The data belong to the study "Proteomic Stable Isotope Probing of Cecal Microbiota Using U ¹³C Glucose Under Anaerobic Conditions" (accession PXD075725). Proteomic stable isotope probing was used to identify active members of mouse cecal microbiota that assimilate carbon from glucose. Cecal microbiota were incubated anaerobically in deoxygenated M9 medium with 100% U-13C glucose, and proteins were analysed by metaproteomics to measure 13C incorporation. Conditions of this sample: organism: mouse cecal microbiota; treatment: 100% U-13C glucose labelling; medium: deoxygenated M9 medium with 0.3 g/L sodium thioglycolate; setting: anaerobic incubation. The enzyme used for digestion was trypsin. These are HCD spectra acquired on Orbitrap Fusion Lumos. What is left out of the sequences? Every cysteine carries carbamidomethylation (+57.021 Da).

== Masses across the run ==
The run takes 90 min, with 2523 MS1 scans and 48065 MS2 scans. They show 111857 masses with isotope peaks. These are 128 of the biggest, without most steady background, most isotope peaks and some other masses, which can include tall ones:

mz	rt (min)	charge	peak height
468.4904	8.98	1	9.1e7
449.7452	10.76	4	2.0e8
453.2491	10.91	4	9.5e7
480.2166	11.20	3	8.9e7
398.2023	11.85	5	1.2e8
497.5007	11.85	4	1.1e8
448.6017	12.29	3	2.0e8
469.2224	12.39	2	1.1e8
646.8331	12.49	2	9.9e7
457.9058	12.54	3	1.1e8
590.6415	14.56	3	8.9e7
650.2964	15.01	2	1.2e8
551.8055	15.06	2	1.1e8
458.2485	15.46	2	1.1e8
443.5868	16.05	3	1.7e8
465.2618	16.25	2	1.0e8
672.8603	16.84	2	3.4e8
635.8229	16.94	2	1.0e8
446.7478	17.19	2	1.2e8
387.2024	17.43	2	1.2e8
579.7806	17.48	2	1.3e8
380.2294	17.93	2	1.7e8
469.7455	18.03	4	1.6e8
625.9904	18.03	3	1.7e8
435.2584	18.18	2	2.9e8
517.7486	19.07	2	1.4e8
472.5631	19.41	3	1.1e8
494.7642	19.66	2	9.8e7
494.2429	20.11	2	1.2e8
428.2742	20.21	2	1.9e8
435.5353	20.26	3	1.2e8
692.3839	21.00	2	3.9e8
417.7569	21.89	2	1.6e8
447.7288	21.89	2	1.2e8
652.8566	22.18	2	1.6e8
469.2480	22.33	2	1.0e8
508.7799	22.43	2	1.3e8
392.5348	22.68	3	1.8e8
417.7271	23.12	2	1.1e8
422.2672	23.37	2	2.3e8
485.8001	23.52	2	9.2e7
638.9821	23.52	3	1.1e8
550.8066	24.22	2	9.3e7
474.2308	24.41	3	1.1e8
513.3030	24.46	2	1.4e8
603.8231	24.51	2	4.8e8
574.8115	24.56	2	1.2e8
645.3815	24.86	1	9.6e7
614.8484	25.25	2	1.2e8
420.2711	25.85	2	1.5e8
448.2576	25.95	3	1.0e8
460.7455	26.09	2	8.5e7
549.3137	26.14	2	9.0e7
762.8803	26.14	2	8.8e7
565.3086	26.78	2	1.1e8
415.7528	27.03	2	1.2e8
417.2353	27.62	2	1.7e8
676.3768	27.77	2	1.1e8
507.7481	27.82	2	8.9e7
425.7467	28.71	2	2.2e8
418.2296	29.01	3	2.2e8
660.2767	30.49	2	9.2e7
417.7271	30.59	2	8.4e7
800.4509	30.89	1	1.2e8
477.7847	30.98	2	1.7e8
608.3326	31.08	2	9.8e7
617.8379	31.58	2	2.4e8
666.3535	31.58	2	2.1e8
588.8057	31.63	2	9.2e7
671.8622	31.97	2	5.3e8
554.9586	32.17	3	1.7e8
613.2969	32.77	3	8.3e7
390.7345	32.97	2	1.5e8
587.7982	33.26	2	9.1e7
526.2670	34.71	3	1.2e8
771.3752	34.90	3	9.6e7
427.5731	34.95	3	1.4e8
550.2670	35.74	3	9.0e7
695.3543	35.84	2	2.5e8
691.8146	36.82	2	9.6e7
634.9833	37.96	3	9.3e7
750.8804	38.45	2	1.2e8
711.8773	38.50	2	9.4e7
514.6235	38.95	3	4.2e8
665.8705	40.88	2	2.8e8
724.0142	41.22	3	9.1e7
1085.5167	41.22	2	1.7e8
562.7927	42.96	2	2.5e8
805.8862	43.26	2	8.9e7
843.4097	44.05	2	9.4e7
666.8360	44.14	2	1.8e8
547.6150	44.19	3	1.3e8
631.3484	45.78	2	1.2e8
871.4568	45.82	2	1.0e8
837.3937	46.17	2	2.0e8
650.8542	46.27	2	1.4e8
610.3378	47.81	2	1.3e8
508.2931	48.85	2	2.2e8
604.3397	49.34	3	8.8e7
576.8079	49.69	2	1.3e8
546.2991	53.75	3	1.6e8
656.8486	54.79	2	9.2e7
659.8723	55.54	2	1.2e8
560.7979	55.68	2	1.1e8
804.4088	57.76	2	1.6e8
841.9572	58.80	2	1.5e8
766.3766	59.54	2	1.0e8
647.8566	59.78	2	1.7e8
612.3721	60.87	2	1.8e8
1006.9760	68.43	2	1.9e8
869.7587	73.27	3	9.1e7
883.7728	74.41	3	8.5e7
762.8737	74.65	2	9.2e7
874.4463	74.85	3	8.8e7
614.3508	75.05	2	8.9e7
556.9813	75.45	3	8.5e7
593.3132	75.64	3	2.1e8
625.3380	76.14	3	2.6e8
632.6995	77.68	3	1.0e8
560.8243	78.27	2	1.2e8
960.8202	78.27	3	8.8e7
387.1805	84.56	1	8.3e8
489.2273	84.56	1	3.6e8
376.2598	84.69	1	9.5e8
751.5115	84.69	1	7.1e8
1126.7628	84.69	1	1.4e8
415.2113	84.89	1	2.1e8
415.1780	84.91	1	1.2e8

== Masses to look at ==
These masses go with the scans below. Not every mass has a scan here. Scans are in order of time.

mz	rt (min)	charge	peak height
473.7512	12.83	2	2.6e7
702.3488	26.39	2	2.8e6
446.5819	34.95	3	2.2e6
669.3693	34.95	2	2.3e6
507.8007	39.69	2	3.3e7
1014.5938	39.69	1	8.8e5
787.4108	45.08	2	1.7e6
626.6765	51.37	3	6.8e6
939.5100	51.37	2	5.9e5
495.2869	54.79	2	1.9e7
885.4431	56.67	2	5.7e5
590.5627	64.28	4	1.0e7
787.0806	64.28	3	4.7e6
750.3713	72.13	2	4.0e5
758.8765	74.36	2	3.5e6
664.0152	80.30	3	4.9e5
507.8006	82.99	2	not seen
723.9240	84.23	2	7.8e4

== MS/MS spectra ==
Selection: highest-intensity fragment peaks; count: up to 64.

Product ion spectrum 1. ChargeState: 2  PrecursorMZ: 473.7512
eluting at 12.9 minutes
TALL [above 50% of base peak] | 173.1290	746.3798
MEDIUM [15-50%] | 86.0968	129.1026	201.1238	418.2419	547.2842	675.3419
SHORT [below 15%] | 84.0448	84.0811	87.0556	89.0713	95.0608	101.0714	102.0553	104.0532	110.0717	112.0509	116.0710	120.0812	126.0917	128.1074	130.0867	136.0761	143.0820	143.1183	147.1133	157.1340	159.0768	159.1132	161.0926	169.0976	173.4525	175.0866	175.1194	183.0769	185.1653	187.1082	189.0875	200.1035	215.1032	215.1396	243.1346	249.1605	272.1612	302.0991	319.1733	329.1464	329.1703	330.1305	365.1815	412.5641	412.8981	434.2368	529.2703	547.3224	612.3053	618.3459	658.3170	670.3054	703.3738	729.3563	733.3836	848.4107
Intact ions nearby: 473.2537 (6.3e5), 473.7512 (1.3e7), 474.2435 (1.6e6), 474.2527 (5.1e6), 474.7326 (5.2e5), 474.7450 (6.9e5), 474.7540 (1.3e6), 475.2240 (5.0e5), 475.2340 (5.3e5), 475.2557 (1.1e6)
Peak annotations: 175.1194 = y1 | 319.1733 = y3 | 418.2419 = y4 | 547.2842 = y5 | 675.3419 = y6 | 746.3798 = y7 | 201.1238 = b2 | 272.1612 = b3 | 658.3170 = y6-NH3 | 329.1703 = y6-H2O 2+ | 729.3563 = y7-NH3 | 365.1815 = y7-NH3 2+ | 173.1290 = a2 | 200.1035 = int(AQ) | 329.1464 = int(AQE) | 84.0448 = imm E-H2O | 86.0968 = imm L/I | 101.0714 = imm Q | 102.0553 = imm E
Assignment: SIAQEVGSR, probability 0.99
Further peaks fit a co-eluting peptide: VDDALSATR (2+), giving 215.1032 = b2 | 330.1305 = b3 | 434.2368 = y4 | 547.3224 = y5 | 733.3836 = y7 | 848.4107 = y8

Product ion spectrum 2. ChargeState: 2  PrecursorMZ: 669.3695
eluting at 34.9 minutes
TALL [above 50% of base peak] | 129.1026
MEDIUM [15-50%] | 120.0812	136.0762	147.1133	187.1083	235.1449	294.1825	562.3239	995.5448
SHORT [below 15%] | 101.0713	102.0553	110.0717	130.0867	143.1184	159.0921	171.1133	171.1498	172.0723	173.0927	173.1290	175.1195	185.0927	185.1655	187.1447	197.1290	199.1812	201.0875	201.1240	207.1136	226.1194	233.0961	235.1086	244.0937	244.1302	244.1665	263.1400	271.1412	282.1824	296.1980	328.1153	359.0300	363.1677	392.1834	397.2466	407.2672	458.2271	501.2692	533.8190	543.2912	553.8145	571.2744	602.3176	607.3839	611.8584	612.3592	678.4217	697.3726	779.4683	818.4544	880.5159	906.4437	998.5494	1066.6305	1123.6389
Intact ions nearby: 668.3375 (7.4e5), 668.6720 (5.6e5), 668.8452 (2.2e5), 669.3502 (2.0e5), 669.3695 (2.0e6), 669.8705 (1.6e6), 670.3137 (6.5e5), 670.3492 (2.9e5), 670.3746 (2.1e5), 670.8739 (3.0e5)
Peak annotations: 147.1133 = y1 | 294.1825 = y2 | 407.2672 = y3 | 607.3839 = y5 | 678.4217 = y6 | 779.4683 = y7 | 880.5159 = y8 | 995.5448 = y9 | 1123.6389 = y10 | 562.3239 = y10 2+ | 611.8584 = y11 2+ | 458.2271 = b4 | 129.1026 = y1-H2O | 130.0867 = y1-NH3 | 553.8145 = y10-NH3 2+ | 187.1083 = a2 | 120.0812 = imm F | 612.3592 = y11 2+ isotope
Assignment: DVKDTTATVLFK, probability 0.99

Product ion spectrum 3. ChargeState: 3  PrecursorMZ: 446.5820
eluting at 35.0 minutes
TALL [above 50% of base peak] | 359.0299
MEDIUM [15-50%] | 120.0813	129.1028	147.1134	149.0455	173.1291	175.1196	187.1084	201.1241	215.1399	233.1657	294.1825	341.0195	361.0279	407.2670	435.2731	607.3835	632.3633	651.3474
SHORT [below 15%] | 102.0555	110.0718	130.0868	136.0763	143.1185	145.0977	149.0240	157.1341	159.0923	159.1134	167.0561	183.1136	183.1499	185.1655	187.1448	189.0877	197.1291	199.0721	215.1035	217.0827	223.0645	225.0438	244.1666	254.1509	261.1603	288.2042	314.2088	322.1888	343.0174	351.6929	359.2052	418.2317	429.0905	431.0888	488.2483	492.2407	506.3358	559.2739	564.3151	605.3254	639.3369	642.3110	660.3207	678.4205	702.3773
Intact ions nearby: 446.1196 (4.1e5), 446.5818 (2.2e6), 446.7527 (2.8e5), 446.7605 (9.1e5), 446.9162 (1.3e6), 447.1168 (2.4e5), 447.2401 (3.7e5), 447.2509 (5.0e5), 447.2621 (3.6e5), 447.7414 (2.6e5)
The same neutral mass as scan 2, at another charge and at about the same time. The peaks in common include scan 2's y1, y2, y3, y5 and y6.
Peak annotations: 147.1134 = y1 | 294.1825 = y2 | 407.2670 = y3 | 506.3358 = y4 | 607.3835 = y5 | 678.4205 = y6 | 215.1035 = b2 | 559.2739 = b5 | 660.3207 = b6 | 129.1028 = y1-H2O | 130.0868 = y1-NH3 | 642.3110 = b6-H2O | 187.1084 = a2 | 314.2088 = int(TVL) | 120.0813 = imm F
Assignment: DVKDTTATVLFK, probability 0.99

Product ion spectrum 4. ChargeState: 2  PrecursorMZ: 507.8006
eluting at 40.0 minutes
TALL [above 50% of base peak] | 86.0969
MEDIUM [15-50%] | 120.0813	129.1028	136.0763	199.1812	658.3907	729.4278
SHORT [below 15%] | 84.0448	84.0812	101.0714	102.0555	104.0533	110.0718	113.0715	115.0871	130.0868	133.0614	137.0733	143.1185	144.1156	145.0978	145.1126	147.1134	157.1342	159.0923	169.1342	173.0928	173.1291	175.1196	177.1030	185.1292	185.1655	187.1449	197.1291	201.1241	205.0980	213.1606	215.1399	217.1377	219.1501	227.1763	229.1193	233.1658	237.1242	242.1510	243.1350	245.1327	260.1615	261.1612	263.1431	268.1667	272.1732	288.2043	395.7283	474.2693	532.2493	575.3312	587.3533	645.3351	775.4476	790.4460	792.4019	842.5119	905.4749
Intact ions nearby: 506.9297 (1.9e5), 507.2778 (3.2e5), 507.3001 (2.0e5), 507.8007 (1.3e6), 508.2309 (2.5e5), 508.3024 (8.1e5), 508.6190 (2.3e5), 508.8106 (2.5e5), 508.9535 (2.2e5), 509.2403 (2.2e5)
Peak annotations: 175.1196 = y1 | 288.2043 = y2 | 474.2693 = y4 | 587.3533 = y5 | 658.3907 = y6 | 729.4278 = y7 | 842.5119 = y8 | 173.0928 = b2 | 268.1667 = b3-H2O | 145.0978 = a2 | 242.1510 = int(ALG) | 84.0448 = imm E-H2O | 86.0969 = imm L/I | 102.0555 = imm E
Assignment: ATIAALGELR, probability 0.99

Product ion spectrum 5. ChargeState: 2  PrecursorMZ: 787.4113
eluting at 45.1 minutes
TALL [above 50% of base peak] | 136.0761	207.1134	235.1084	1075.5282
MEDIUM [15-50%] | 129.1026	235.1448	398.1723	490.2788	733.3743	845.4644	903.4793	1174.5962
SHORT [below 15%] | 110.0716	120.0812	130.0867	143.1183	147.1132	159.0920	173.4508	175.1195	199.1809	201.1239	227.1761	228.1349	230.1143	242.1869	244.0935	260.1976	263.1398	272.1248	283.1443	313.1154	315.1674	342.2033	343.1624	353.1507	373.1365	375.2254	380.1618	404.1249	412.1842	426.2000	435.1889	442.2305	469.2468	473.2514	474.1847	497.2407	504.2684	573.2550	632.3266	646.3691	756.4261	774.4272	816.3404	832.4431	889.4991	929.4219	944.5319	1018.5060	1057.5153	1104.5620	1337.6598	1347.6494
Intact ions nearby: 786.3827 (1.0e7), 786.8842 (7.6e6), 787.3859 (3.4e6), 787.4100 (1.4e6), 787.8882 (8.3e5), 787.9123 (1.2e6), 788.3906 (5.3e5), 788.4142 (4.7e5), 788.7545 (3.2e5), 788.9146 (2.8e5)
Peak annotations: 175.1195 = y1 | 490.2788 = y4 | 646.3691 = y6 | 774.4272 = y7 | 845.4644 = y8 | 944.5319 = y9 | 1104.5620 = y10 | 1347.6494 = y12 | 227.1761 = b2 | 342.2033 = b3 | 473.2514 = y4-NH3 | 199.1809 = a2 | 120.0812 = imm F
Assignment: IIDQCVAQGVPFAR, probability 0.99

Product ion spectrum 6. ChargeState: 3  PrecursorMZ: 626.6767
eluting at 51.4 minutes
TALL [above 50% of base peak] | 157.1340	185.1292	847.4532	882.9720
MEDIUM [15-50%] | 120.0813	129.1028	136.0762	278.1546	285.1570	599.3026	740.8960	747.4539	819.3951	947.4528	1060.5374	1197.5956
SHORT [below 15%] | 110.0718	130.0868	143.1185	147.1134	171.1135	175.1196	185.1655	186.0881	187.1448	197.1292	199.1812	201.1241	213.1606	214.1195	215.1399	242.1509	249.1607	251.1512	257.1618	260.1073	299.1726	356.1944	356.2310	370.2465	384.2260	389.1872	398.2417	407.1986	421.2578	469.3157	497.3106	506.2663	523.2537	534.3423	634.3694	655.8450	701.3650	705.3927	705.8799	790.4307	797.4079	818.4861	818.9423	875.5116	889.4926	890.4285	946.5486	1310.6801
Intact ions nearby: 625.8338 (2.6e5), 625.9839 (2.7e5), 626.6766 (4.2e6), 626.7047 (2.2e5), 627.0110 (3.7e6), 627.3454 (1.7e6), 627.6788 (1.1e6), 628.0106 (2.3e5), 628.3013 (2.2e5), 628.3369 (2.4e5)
Peak annotations: 147.1134 = y1 | 278.1546 = y2 | 407.1986 = y3 | 506.2663 = y4 | 819.3951 = y7 | 890.4285 = y8 | 947.4528 = y9 | 1060.5374 = y10 | 1197.5956 = y11 | 599.3026 = y11 2+ | 1310.6801 = y12 | 655.8450 = y12 2+ | 740.8960 = y14 2+ | 790.4307 = y15 2+ | 818.9423 = y16 2+ | 847.4532 = y17 2+ | 882.9720 = y18 2+ | 185.1292 = b2 | 242.1509 = b3 | 299.1726 = b4 | 398.2417 = b5 | 818.4861 = b9 | 129.1028 = y1-H2O | 130.0868 = y1-NH3 | 389.1872 = y3-H2O | 157.1340 = a2 | 370.2465 = a5 | 143.1185 = int(VA-CO) | 171.1135 = int(VA) | 185.1655 = int(VL-CO) | 186.0881 = int(AGG) | 213.1606 = int(VL) | 214.1195 = int(GGV) | 251.1512 = int(LH) | 285.1570 = int(AGGV) | 421.2578 = int(AVLH) | 110.0718 = imm H
Assignment: LAGGVAVLHIGAPSEVEMK, probability 0.99

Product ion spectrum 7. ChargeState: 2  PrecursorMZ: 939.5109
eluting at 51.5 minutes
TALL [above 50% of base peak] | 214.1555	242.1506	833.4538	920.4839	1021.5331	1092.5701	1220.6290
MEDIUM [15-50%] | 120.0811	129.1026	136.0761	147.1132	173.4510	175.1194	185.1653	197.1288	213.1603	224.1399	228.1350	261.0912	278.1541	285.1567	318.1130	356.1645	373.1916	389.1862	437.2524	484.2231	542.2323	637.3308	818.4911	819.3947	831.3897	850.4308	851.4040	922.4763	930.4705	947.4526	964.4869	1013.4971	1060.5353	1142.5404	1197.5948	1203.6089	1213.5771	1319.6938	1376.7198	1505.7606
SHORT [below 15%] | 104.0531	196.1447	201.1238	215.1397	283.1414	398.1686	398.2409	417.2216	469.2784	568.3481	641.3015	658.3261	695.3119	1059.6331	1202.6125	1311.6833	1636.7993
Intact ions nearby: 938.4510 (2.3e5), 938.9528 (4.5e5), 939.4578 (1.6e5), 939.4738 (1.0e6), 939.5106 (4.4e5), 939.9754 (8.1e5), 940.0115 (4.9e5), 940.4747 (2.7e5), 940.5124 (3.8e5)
Same neutral mass as scan 6, at another charge and at about the same time. Shared peaks include scan 6's b5, b9, y1, y2, y7, y9, y10 and y11.
Peak annotations: 147.1132 = y1 | 278.1541 = y2 | 819.3947 = y7 | 947.4526 = y9 | 1060.5353 = y10 | 1197.5948 = y11 | 242.1506 = b3 | 398.2409 = b5 | 469.2784 = b6 | 568.3481 = b7 | 818.4911 = b9 | 1059.6331 = b12 | 129.1026 = y1-H2O | 389.1862 = y3-H2O | 224.1399 = b3-H2O | 214.1555 = a3 | 228.1350 = int(GVA) | 285.1567 = int(AGGV) | 104.0531 = imm M
Assignment: LAGGVAVLHIGAPSEVEMK, probability 0.99
Further peaks fit a co-eluting peptide: YSISNTAEYGDYITGPK (2+), giving 850.4308 = y8 | 1013.4971 = y9 | 1142.5404 = y10 | 1213.5771 = y11

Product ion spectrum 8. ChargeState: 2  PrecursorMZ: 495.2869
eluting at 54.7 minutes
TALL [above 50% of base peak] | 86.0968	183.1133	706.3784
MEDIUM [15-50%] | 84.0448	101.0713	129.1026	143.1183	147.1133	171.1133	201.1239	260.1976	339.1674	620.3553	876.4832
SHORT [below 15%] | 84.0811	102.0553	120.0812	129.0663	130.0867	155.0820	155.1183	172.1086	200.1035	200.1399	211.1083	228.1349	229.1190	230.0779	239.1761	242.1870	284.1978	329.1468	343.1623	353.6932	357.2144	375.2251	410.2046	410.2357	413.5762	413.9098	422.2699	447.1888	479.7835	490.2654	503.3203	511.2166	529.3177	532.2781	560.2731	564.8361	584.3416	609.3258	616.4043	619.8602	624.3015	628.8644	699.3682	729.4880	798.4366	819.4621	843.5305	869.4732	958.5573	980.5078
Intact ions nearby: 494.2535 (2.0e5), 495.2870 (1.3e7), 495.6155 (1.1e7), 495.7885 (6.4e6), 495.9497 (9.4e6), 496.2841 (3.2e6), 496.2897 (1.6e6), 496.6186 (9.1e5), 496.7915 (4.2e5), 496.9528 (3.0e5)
Peak annotations: 147.1133 = y1 | 260.1976 = y2 | 609.3258 = y5 | 706.3784 = y6 | 353.6932 = y6 2+ | 819.4621 = y7 | 410.2357 = y7 2+ | 876.4832 = y8 | 171.1133 = b2 | 284.1978 = b3 | 129.1026 = y1-H2O | 130.0867 = y1-NH3 | 242.1870 = y2-H2O | 143.1183 = a2 | 447.1888 = int(PDSF) | 560.2731 = int(PDSFL) | 84.0811 = imm K-NH3 | 86.0968 = imm L/I | 120.0812 = imm F
Assignment: IGLPDSFLK, probability 0.99

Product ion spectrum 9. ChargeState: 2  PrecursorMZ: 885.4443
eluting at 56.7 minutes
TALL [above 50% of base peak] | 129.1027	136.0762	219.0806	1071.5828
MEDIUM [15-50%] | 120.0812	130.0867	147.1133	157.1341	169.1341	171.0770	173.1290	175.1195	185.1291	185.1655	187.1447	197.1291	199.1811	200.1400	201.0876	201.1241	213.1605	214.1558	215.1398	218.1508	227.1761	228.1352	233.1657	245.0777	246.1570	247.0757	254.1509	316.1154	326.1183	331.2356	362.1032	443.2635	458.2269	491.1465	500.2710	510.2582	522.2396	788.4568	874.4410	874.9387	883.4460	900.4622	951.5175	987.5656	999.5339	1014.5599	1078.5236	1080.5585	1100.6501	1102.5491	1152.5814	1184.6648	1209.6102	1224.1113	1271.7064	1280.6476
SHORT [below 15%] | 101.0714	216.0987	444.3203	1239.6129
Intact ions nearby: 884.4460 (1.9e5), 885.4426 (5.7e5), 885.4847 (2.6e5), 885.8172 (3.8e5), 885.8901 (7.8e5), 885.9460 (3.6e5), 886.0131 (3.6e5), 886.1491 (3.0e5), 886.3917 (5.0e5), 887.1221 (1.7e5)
Peak annotations: 147.1133 = y1 | 510.2582 = y4 | 1152.5814 = y10 | 1239.6129 = y11 | 129.1027 = y1-H2O | 130.0867 = y1-NH3 | 1078.5236 = y9-NH3 | 254.1509 = b3-H2O | 120.0812 = imm F
Assignment: GTLTSASGETIEIFDTK, probability 0.70

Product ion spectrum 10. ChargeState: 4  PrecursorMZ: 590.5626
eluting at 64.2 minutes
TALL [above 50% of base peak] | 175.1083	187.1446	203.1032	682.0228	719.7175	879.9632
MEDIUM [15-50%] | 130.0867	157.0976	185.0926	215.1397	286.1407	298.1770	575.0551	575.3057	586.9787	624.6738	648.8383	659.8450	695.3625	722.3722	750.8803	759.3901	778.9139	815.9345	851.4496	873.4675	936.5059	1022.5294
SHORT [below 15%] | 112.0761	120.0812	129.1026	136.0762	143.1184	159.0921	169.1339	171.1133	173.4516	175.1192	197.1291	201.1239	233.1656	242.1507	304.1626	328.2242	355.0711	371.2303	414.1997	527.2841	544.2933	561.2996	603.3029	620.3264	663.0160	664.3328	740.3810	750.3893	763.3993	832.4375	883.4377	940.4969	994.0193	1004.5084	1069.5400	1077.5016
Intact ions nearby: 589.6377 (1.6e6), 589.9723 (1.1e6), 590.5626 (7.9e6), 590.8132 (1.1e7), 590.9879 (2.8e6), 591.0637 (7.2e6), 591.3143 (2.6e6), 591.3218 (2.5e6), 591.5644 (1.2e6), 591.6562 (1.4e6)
Peak annotations: 175.1192 = y1 | 304.1626 = y2 | 561.2996 = y4 | 1077.5016 = y8 | 603.3029 = y9 2+ | 659.8450 = y10 2+ | 695.3625 = y11 2+ | 759.3901 = y12 2+ | 815.9345 = y13 2+ | 544.2933 = y13 3+ | 851.4496 = y14 2+ | 879.9632 = y15 2+ | 586.9787 = y15 3+ | 936.5059 = y16 2+ | 624.6738 = y16 3+ | 994.0193 = y17 2+ | 663.0160 = y17 3+ | 1022.5294 = y18 2+ | 682.0228 = y18 3+ | 719.7175 = y19 3+ | 203.1032 = b2 | 750.3893 = y12-H2O 2+ | 750.8803 = y12-NH3 2+ | 185.0926 = b2-H2O | 298.1770 = b3-H2O | 175.1083 = a2 | 143.1184 = int(LG-CO) | 171.1133 = int(LG) | 242.1507 = int(LQ) | 286.1407 = int(LGD) | 371.2303 = int(LKE)
Assignment: TTLGDLGALQALKEQMQKEER, probability 0.99
Further peaks fit a co-eluting peptide: TLLFGGLESISHNINR (3+), giving 215.1397 = b2 | 328.2242 = b3 | 740.3810 = y6 | 940.4969 = y8 | 1069.5400 = y9

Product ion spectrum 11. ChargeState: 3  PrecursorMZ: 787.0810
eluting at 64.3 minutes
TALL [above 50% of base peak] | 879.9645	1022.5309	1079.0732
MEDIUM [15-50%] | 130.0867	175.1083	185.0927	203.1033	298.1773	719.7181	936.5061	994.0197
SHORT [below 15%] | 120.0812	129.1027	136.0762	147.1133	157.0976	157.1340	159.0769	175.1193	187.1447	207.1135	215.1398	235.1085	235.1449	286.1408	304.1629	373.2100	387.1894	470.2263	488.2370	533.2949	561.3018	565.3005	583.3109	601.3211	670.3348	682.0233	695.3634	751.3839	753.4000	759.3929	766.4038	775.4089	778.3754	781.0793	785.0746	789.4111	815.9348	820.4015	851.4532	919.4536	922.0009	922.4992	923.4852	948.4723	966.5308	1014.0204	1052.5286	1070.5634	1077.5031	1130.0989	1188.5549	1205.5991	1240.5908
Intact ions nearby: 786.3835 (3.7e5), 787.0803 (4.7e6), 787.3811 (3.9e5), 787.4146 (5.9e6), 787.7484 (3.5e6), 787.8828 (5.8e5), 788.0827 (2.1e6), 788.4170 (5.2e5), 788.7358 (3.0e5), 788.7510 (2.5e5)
The same neutral mass as scan 10, in a different charge state and at about the same time. Recurring here: scan 10's y13 2+, y14 2+, y15 2+, y16 2+, y17 2+, y18 2+, y18 3+ and y19 3+.
Peak annotations: 175.1193 = y1 | 304.1629 = y2 | 561.3018 = y4 | 820.4015 = y6 | 1077.5031 = y8 | 1205.5991 = y9 | 695.3634 = y11 2+ | 759.3929 = y12 2+ | 815.9348 = y13 2+ | 851.4532 = y14 2+ | 879.9645 = y15 2+ | 936.5061 = y16 2+ | 994.0197 = y17 2+ | 1022.5309 = y18 2+ | 682.0233 = y18 3+ | 1079.0732 = y19 2+ | 719.7181 = y19 3+ | 753.4000 = y20 3+ | 203.1033 = b2 | 373.2100 = b4 | 488.2370 = b5 | 601.3211 = b6 | 1014.0204 = y18-NH3 2+ | 1070.5634 = y19-NH3 2+ | 185.0927 = b2-H2O | 298.1773 = b3-H2O | 470.2263 = b5-H2O | 583.3109 = b6-H2O | 175.1083 = a2 | 781.0793 = prec-H2O 3+ | 187.1447 = int(TL-CO) | 215.1398 = int(TL) | 286.1408 = int(LGD) | 387.1894 = int(KEE)
Assignment: TTLGDLGALQALKEQMQKEER, probability 0.99

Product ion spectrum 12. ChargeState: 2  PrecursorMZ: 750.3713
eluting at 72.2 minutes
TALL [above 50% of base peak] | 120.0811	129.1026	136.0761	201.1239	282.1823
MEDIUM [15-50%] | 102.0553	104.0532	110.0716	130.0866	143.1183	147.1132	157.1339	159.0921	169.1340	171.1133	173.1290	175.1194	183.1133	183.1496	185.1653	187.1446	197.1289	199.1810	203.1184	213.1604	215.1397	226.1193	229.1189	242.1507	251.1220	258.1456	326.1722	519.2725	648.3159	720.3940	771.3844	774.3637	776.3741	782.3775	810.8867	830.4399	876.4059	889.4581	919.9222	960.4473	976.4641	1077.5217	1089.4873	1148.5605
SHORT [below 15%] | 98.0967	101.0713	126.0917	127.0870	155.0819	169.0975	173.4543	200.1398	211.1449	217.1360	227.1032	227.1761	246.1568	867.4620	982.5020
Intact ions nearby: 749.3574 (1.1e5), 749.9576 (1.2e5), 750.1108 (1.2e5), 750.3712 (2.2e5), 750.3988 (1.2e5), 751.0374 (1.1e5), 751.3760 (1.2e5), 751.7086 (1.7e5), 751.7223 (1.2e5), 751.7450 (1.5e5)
Peak annotations: 175.1194 = y1 | 774.3637 = y6 | 960.4473 = y7 | 1089.4873 = y8 | 215.1397 = b2 | 889.4581 = b7 | 197.1289 = b2-H2O | 187.1446 = a2 | 326.1722 = int(PVE) | 102.0553 = imm E | 104.0532 = imm M | 136.0761 = imm Y | 159.0921 = imm W
Assignment: TLPVEWYYAAMR, probability 0.99

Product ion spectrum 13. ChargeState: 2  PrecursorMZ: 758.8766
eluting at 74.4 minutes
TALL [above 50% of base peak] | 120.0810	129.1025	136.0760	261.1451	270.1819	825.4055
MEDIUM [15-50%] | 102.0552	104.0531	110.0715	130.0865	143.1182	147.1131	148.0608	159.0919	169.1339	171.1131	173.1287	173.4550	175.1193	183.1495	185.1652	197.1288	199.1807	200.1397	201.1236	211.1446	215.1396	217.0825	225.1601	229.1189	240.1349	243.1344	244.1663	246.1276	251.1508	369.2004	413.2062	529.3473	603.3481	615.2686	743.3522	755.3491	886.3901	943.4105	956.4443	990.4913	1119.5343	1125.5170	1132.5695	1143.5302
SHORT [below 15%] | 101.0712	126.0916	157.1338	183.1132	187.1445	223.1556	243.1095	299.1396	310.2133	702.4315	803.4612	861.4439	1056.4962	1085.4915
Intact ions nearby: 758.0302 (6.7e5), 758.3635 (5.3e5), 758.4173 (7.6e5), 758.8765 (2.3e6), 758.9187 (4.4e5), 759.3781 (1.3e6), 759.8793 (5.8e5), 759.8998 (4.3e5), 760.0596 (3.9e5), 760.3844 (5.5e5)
Peak annotations: 148.0608 = y1 | 261.1451 = y2 | 171.1131 = b2 | 755.3491 = b7 | 886.3901 = b8 | 943.4105 = b9 | 1056.4962 = b10 | 1143.5302 = b11 | 243.1344 = y2-H2O | 1125.5170 = b11-H2O | 143.1182 = a2 | 102.0552 = imm E | 104.0531 = imm M | 110.0715 = imm H | 120.0810 = imm F
Assignment: AVHNFADMGLSILE, probability 0.99

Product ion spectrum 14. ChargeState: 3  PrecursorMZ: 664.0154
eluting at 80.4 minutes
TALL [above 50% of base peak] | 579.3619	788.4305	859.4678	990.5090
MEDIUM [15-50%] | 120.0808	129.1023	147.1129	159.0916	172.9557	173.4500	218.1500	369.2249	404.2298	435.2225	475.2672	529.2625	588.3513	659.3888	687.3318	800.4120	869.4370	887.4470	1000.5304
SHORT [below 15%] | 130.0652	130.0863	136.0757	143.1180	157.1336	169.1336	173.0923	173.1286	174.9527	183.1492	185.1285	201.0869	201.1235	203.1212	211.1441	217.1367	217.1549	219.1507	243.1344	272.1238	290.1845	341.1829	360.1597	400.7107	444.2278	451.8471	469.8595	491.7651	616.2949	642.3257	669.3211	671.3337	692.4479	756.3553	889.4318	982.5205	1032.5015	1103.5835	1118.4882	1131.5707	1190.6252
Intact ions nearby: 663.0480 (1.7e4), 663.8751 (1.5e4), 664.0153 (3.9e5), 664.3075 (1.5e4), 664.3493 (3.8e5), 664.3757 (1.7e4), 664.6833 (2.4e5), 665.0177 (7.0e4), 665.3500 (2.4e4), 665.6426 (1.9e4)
Peak annotations: 147.1129 = y1 | 218.1500 = y2 | 404.2298 = y3 | 475.2672 = y4 | 588.3513 = y5 | 659.3888 = y6 | 788.4305 = y7 | 859.4678 = y8 | 990.5090 = y9 | 1103.5835 = y10 | 1190.6252 = y11 | 529.2625 = b5 | 616.2949 = b6 | 687.3318 = b7 | 800.4120 = b8 | 400.7107 = b8 2+ | 887.4470 = b9 | 444.2278 = b9 2+ | 1000.5304 = b10 | 1131.5707 = b11 | 129.1023 = y1-H2O | 130.0863 = y1-NH3 | 201.1235 = y2-NH3 | 669.3211 = b7-H2O | 869.4370 = b9-H2O | 435.2225 = b9-H2O 2+ | 982.5205 = b10-H2O | 491.7651 = b10-H2O 2+ | 157.1336 = int(AI-CO) | 173.0923 = int(AE-CO) | 185.1285 = int(AI) | 201.0869 = int(AE) | 272.1238 = int(AEA) | 159.0916 = imm W | 219.1507 = y2 isotope
Assignment: DKDAVSAISLMAEALAWAK, probability 0.99

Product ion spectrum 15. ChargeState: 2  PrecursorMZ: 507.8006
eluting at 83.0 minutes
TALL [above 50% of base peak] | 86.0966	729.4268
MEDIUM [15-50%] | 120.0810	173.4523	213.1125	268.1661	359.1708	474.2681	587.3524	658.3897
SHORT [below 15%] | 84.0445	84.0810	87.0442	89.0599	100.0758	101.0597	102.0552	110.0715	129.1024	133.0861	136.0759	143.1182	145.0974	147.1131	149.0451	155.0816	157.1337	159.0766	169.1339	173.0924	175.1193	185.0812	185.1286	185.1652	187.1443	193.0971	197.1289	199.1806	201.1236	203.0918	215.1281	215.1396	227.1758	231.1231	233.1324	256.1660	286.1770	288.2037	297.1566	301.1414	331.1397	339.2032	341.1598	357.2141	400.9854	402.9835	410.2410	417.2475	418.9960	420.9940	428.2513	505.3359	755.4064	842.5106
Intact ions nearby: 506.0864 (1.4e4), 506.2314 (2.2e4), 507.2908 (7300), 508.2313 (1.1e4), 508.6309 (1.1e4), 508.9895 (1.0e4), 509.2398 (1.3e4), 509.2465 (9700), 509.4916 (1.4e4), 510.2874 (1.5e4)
Same precursor as scan 4, but 43 min later. Recurring here: that scan's b2, y1, y2, y4, y5, y6, y7 and y8.
Peak annotations: 175.1193 = y1 | 288.2037 = y2 | 417.2475 = y3 | 474.2681 = y4 | 587.3524 = y5 | 658.3897 = y6 | 729.4268 = y7 | 842.5106 = y8 | 173.0924 = b2 | 286.1770 = b3 | 357.2141 = b4 | 428.2513 = b5 | 155.0816 = b2-H2O | 268.1661 = b3-H2O | 339.2032 = b4-H2O | 410.2410 = b5-H2O | 145.0974 = a2 | 157.1337 = int(IA-CO) | 185.1286 = int(IA) | 187.1443 = int(TI-CO) | 197.1289 = int(TI-H2O) | 215.1396 = int(TI) | 256.1660 = int(IAA) | 84.0445 = imm E-H2O | 86.0966 = imm L/I | 102.0552 = imm E
Assignment: ATIAALGELR, probability 0.99

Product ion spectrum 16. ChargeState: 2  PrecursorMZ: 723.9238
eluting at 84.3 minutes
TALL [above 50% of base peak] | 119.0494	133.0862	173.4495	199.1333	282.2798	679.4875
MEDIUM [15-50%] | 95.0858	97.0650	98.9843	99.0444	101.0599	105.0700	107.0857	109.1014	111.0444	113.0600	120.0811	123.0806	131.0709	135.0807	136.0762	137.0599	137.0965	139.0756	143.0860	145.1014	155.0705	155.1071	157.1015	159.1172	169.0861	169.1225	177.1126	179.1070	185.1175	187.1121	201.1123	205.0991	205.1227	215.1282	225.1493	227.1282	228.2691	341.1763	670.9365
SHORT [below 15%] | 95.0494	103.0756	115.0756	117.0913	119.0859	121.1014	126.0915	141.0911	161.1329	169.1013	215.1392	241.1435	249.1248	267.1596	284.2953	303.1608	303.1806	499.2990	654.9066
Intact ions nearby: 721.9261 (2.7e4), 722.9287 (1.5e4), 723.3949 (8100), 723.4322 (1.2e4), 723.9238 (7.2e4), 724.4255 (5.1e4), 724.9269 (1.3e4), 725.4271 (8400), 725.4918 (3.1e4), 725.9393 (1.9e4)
Peak annotations: none
Assignment: unidentified

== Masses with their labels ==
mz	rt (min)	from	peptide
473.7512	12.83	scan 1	SIAQEVGSR
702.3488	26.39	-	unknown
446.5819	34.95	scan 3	DVKDTTATVLFK
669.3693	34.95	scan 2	DVKDTTATVLFK
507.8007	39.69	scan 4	ATIAALGELR
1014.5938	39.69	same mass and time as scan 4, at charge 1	ATIAALGELR
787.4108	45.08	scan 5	IIDQCVAQGVPFAR
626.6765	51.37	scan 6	LAGGVAVLHIGAPSEVEMK
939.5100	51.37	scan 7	LAGGVAVLHIGAPSEVEMK
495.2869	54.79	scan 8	IGLPDSFLK
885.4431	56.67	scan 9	GTLTSASGETIEIFDTK (uncertain)
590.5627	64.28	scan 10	TTLGDLGALQALKEQMQKEER
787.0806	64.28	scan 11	TTLGDLGALQALKEQMQKEER
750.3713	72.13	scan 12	TLPVEWYYAAMR
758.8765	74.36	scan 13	AVHNFADMGLSILE
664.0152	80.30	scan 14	DKDAVSAISLMAEALAWAK
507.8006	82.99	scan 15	ATIAALGELR
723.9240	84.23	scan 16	unknown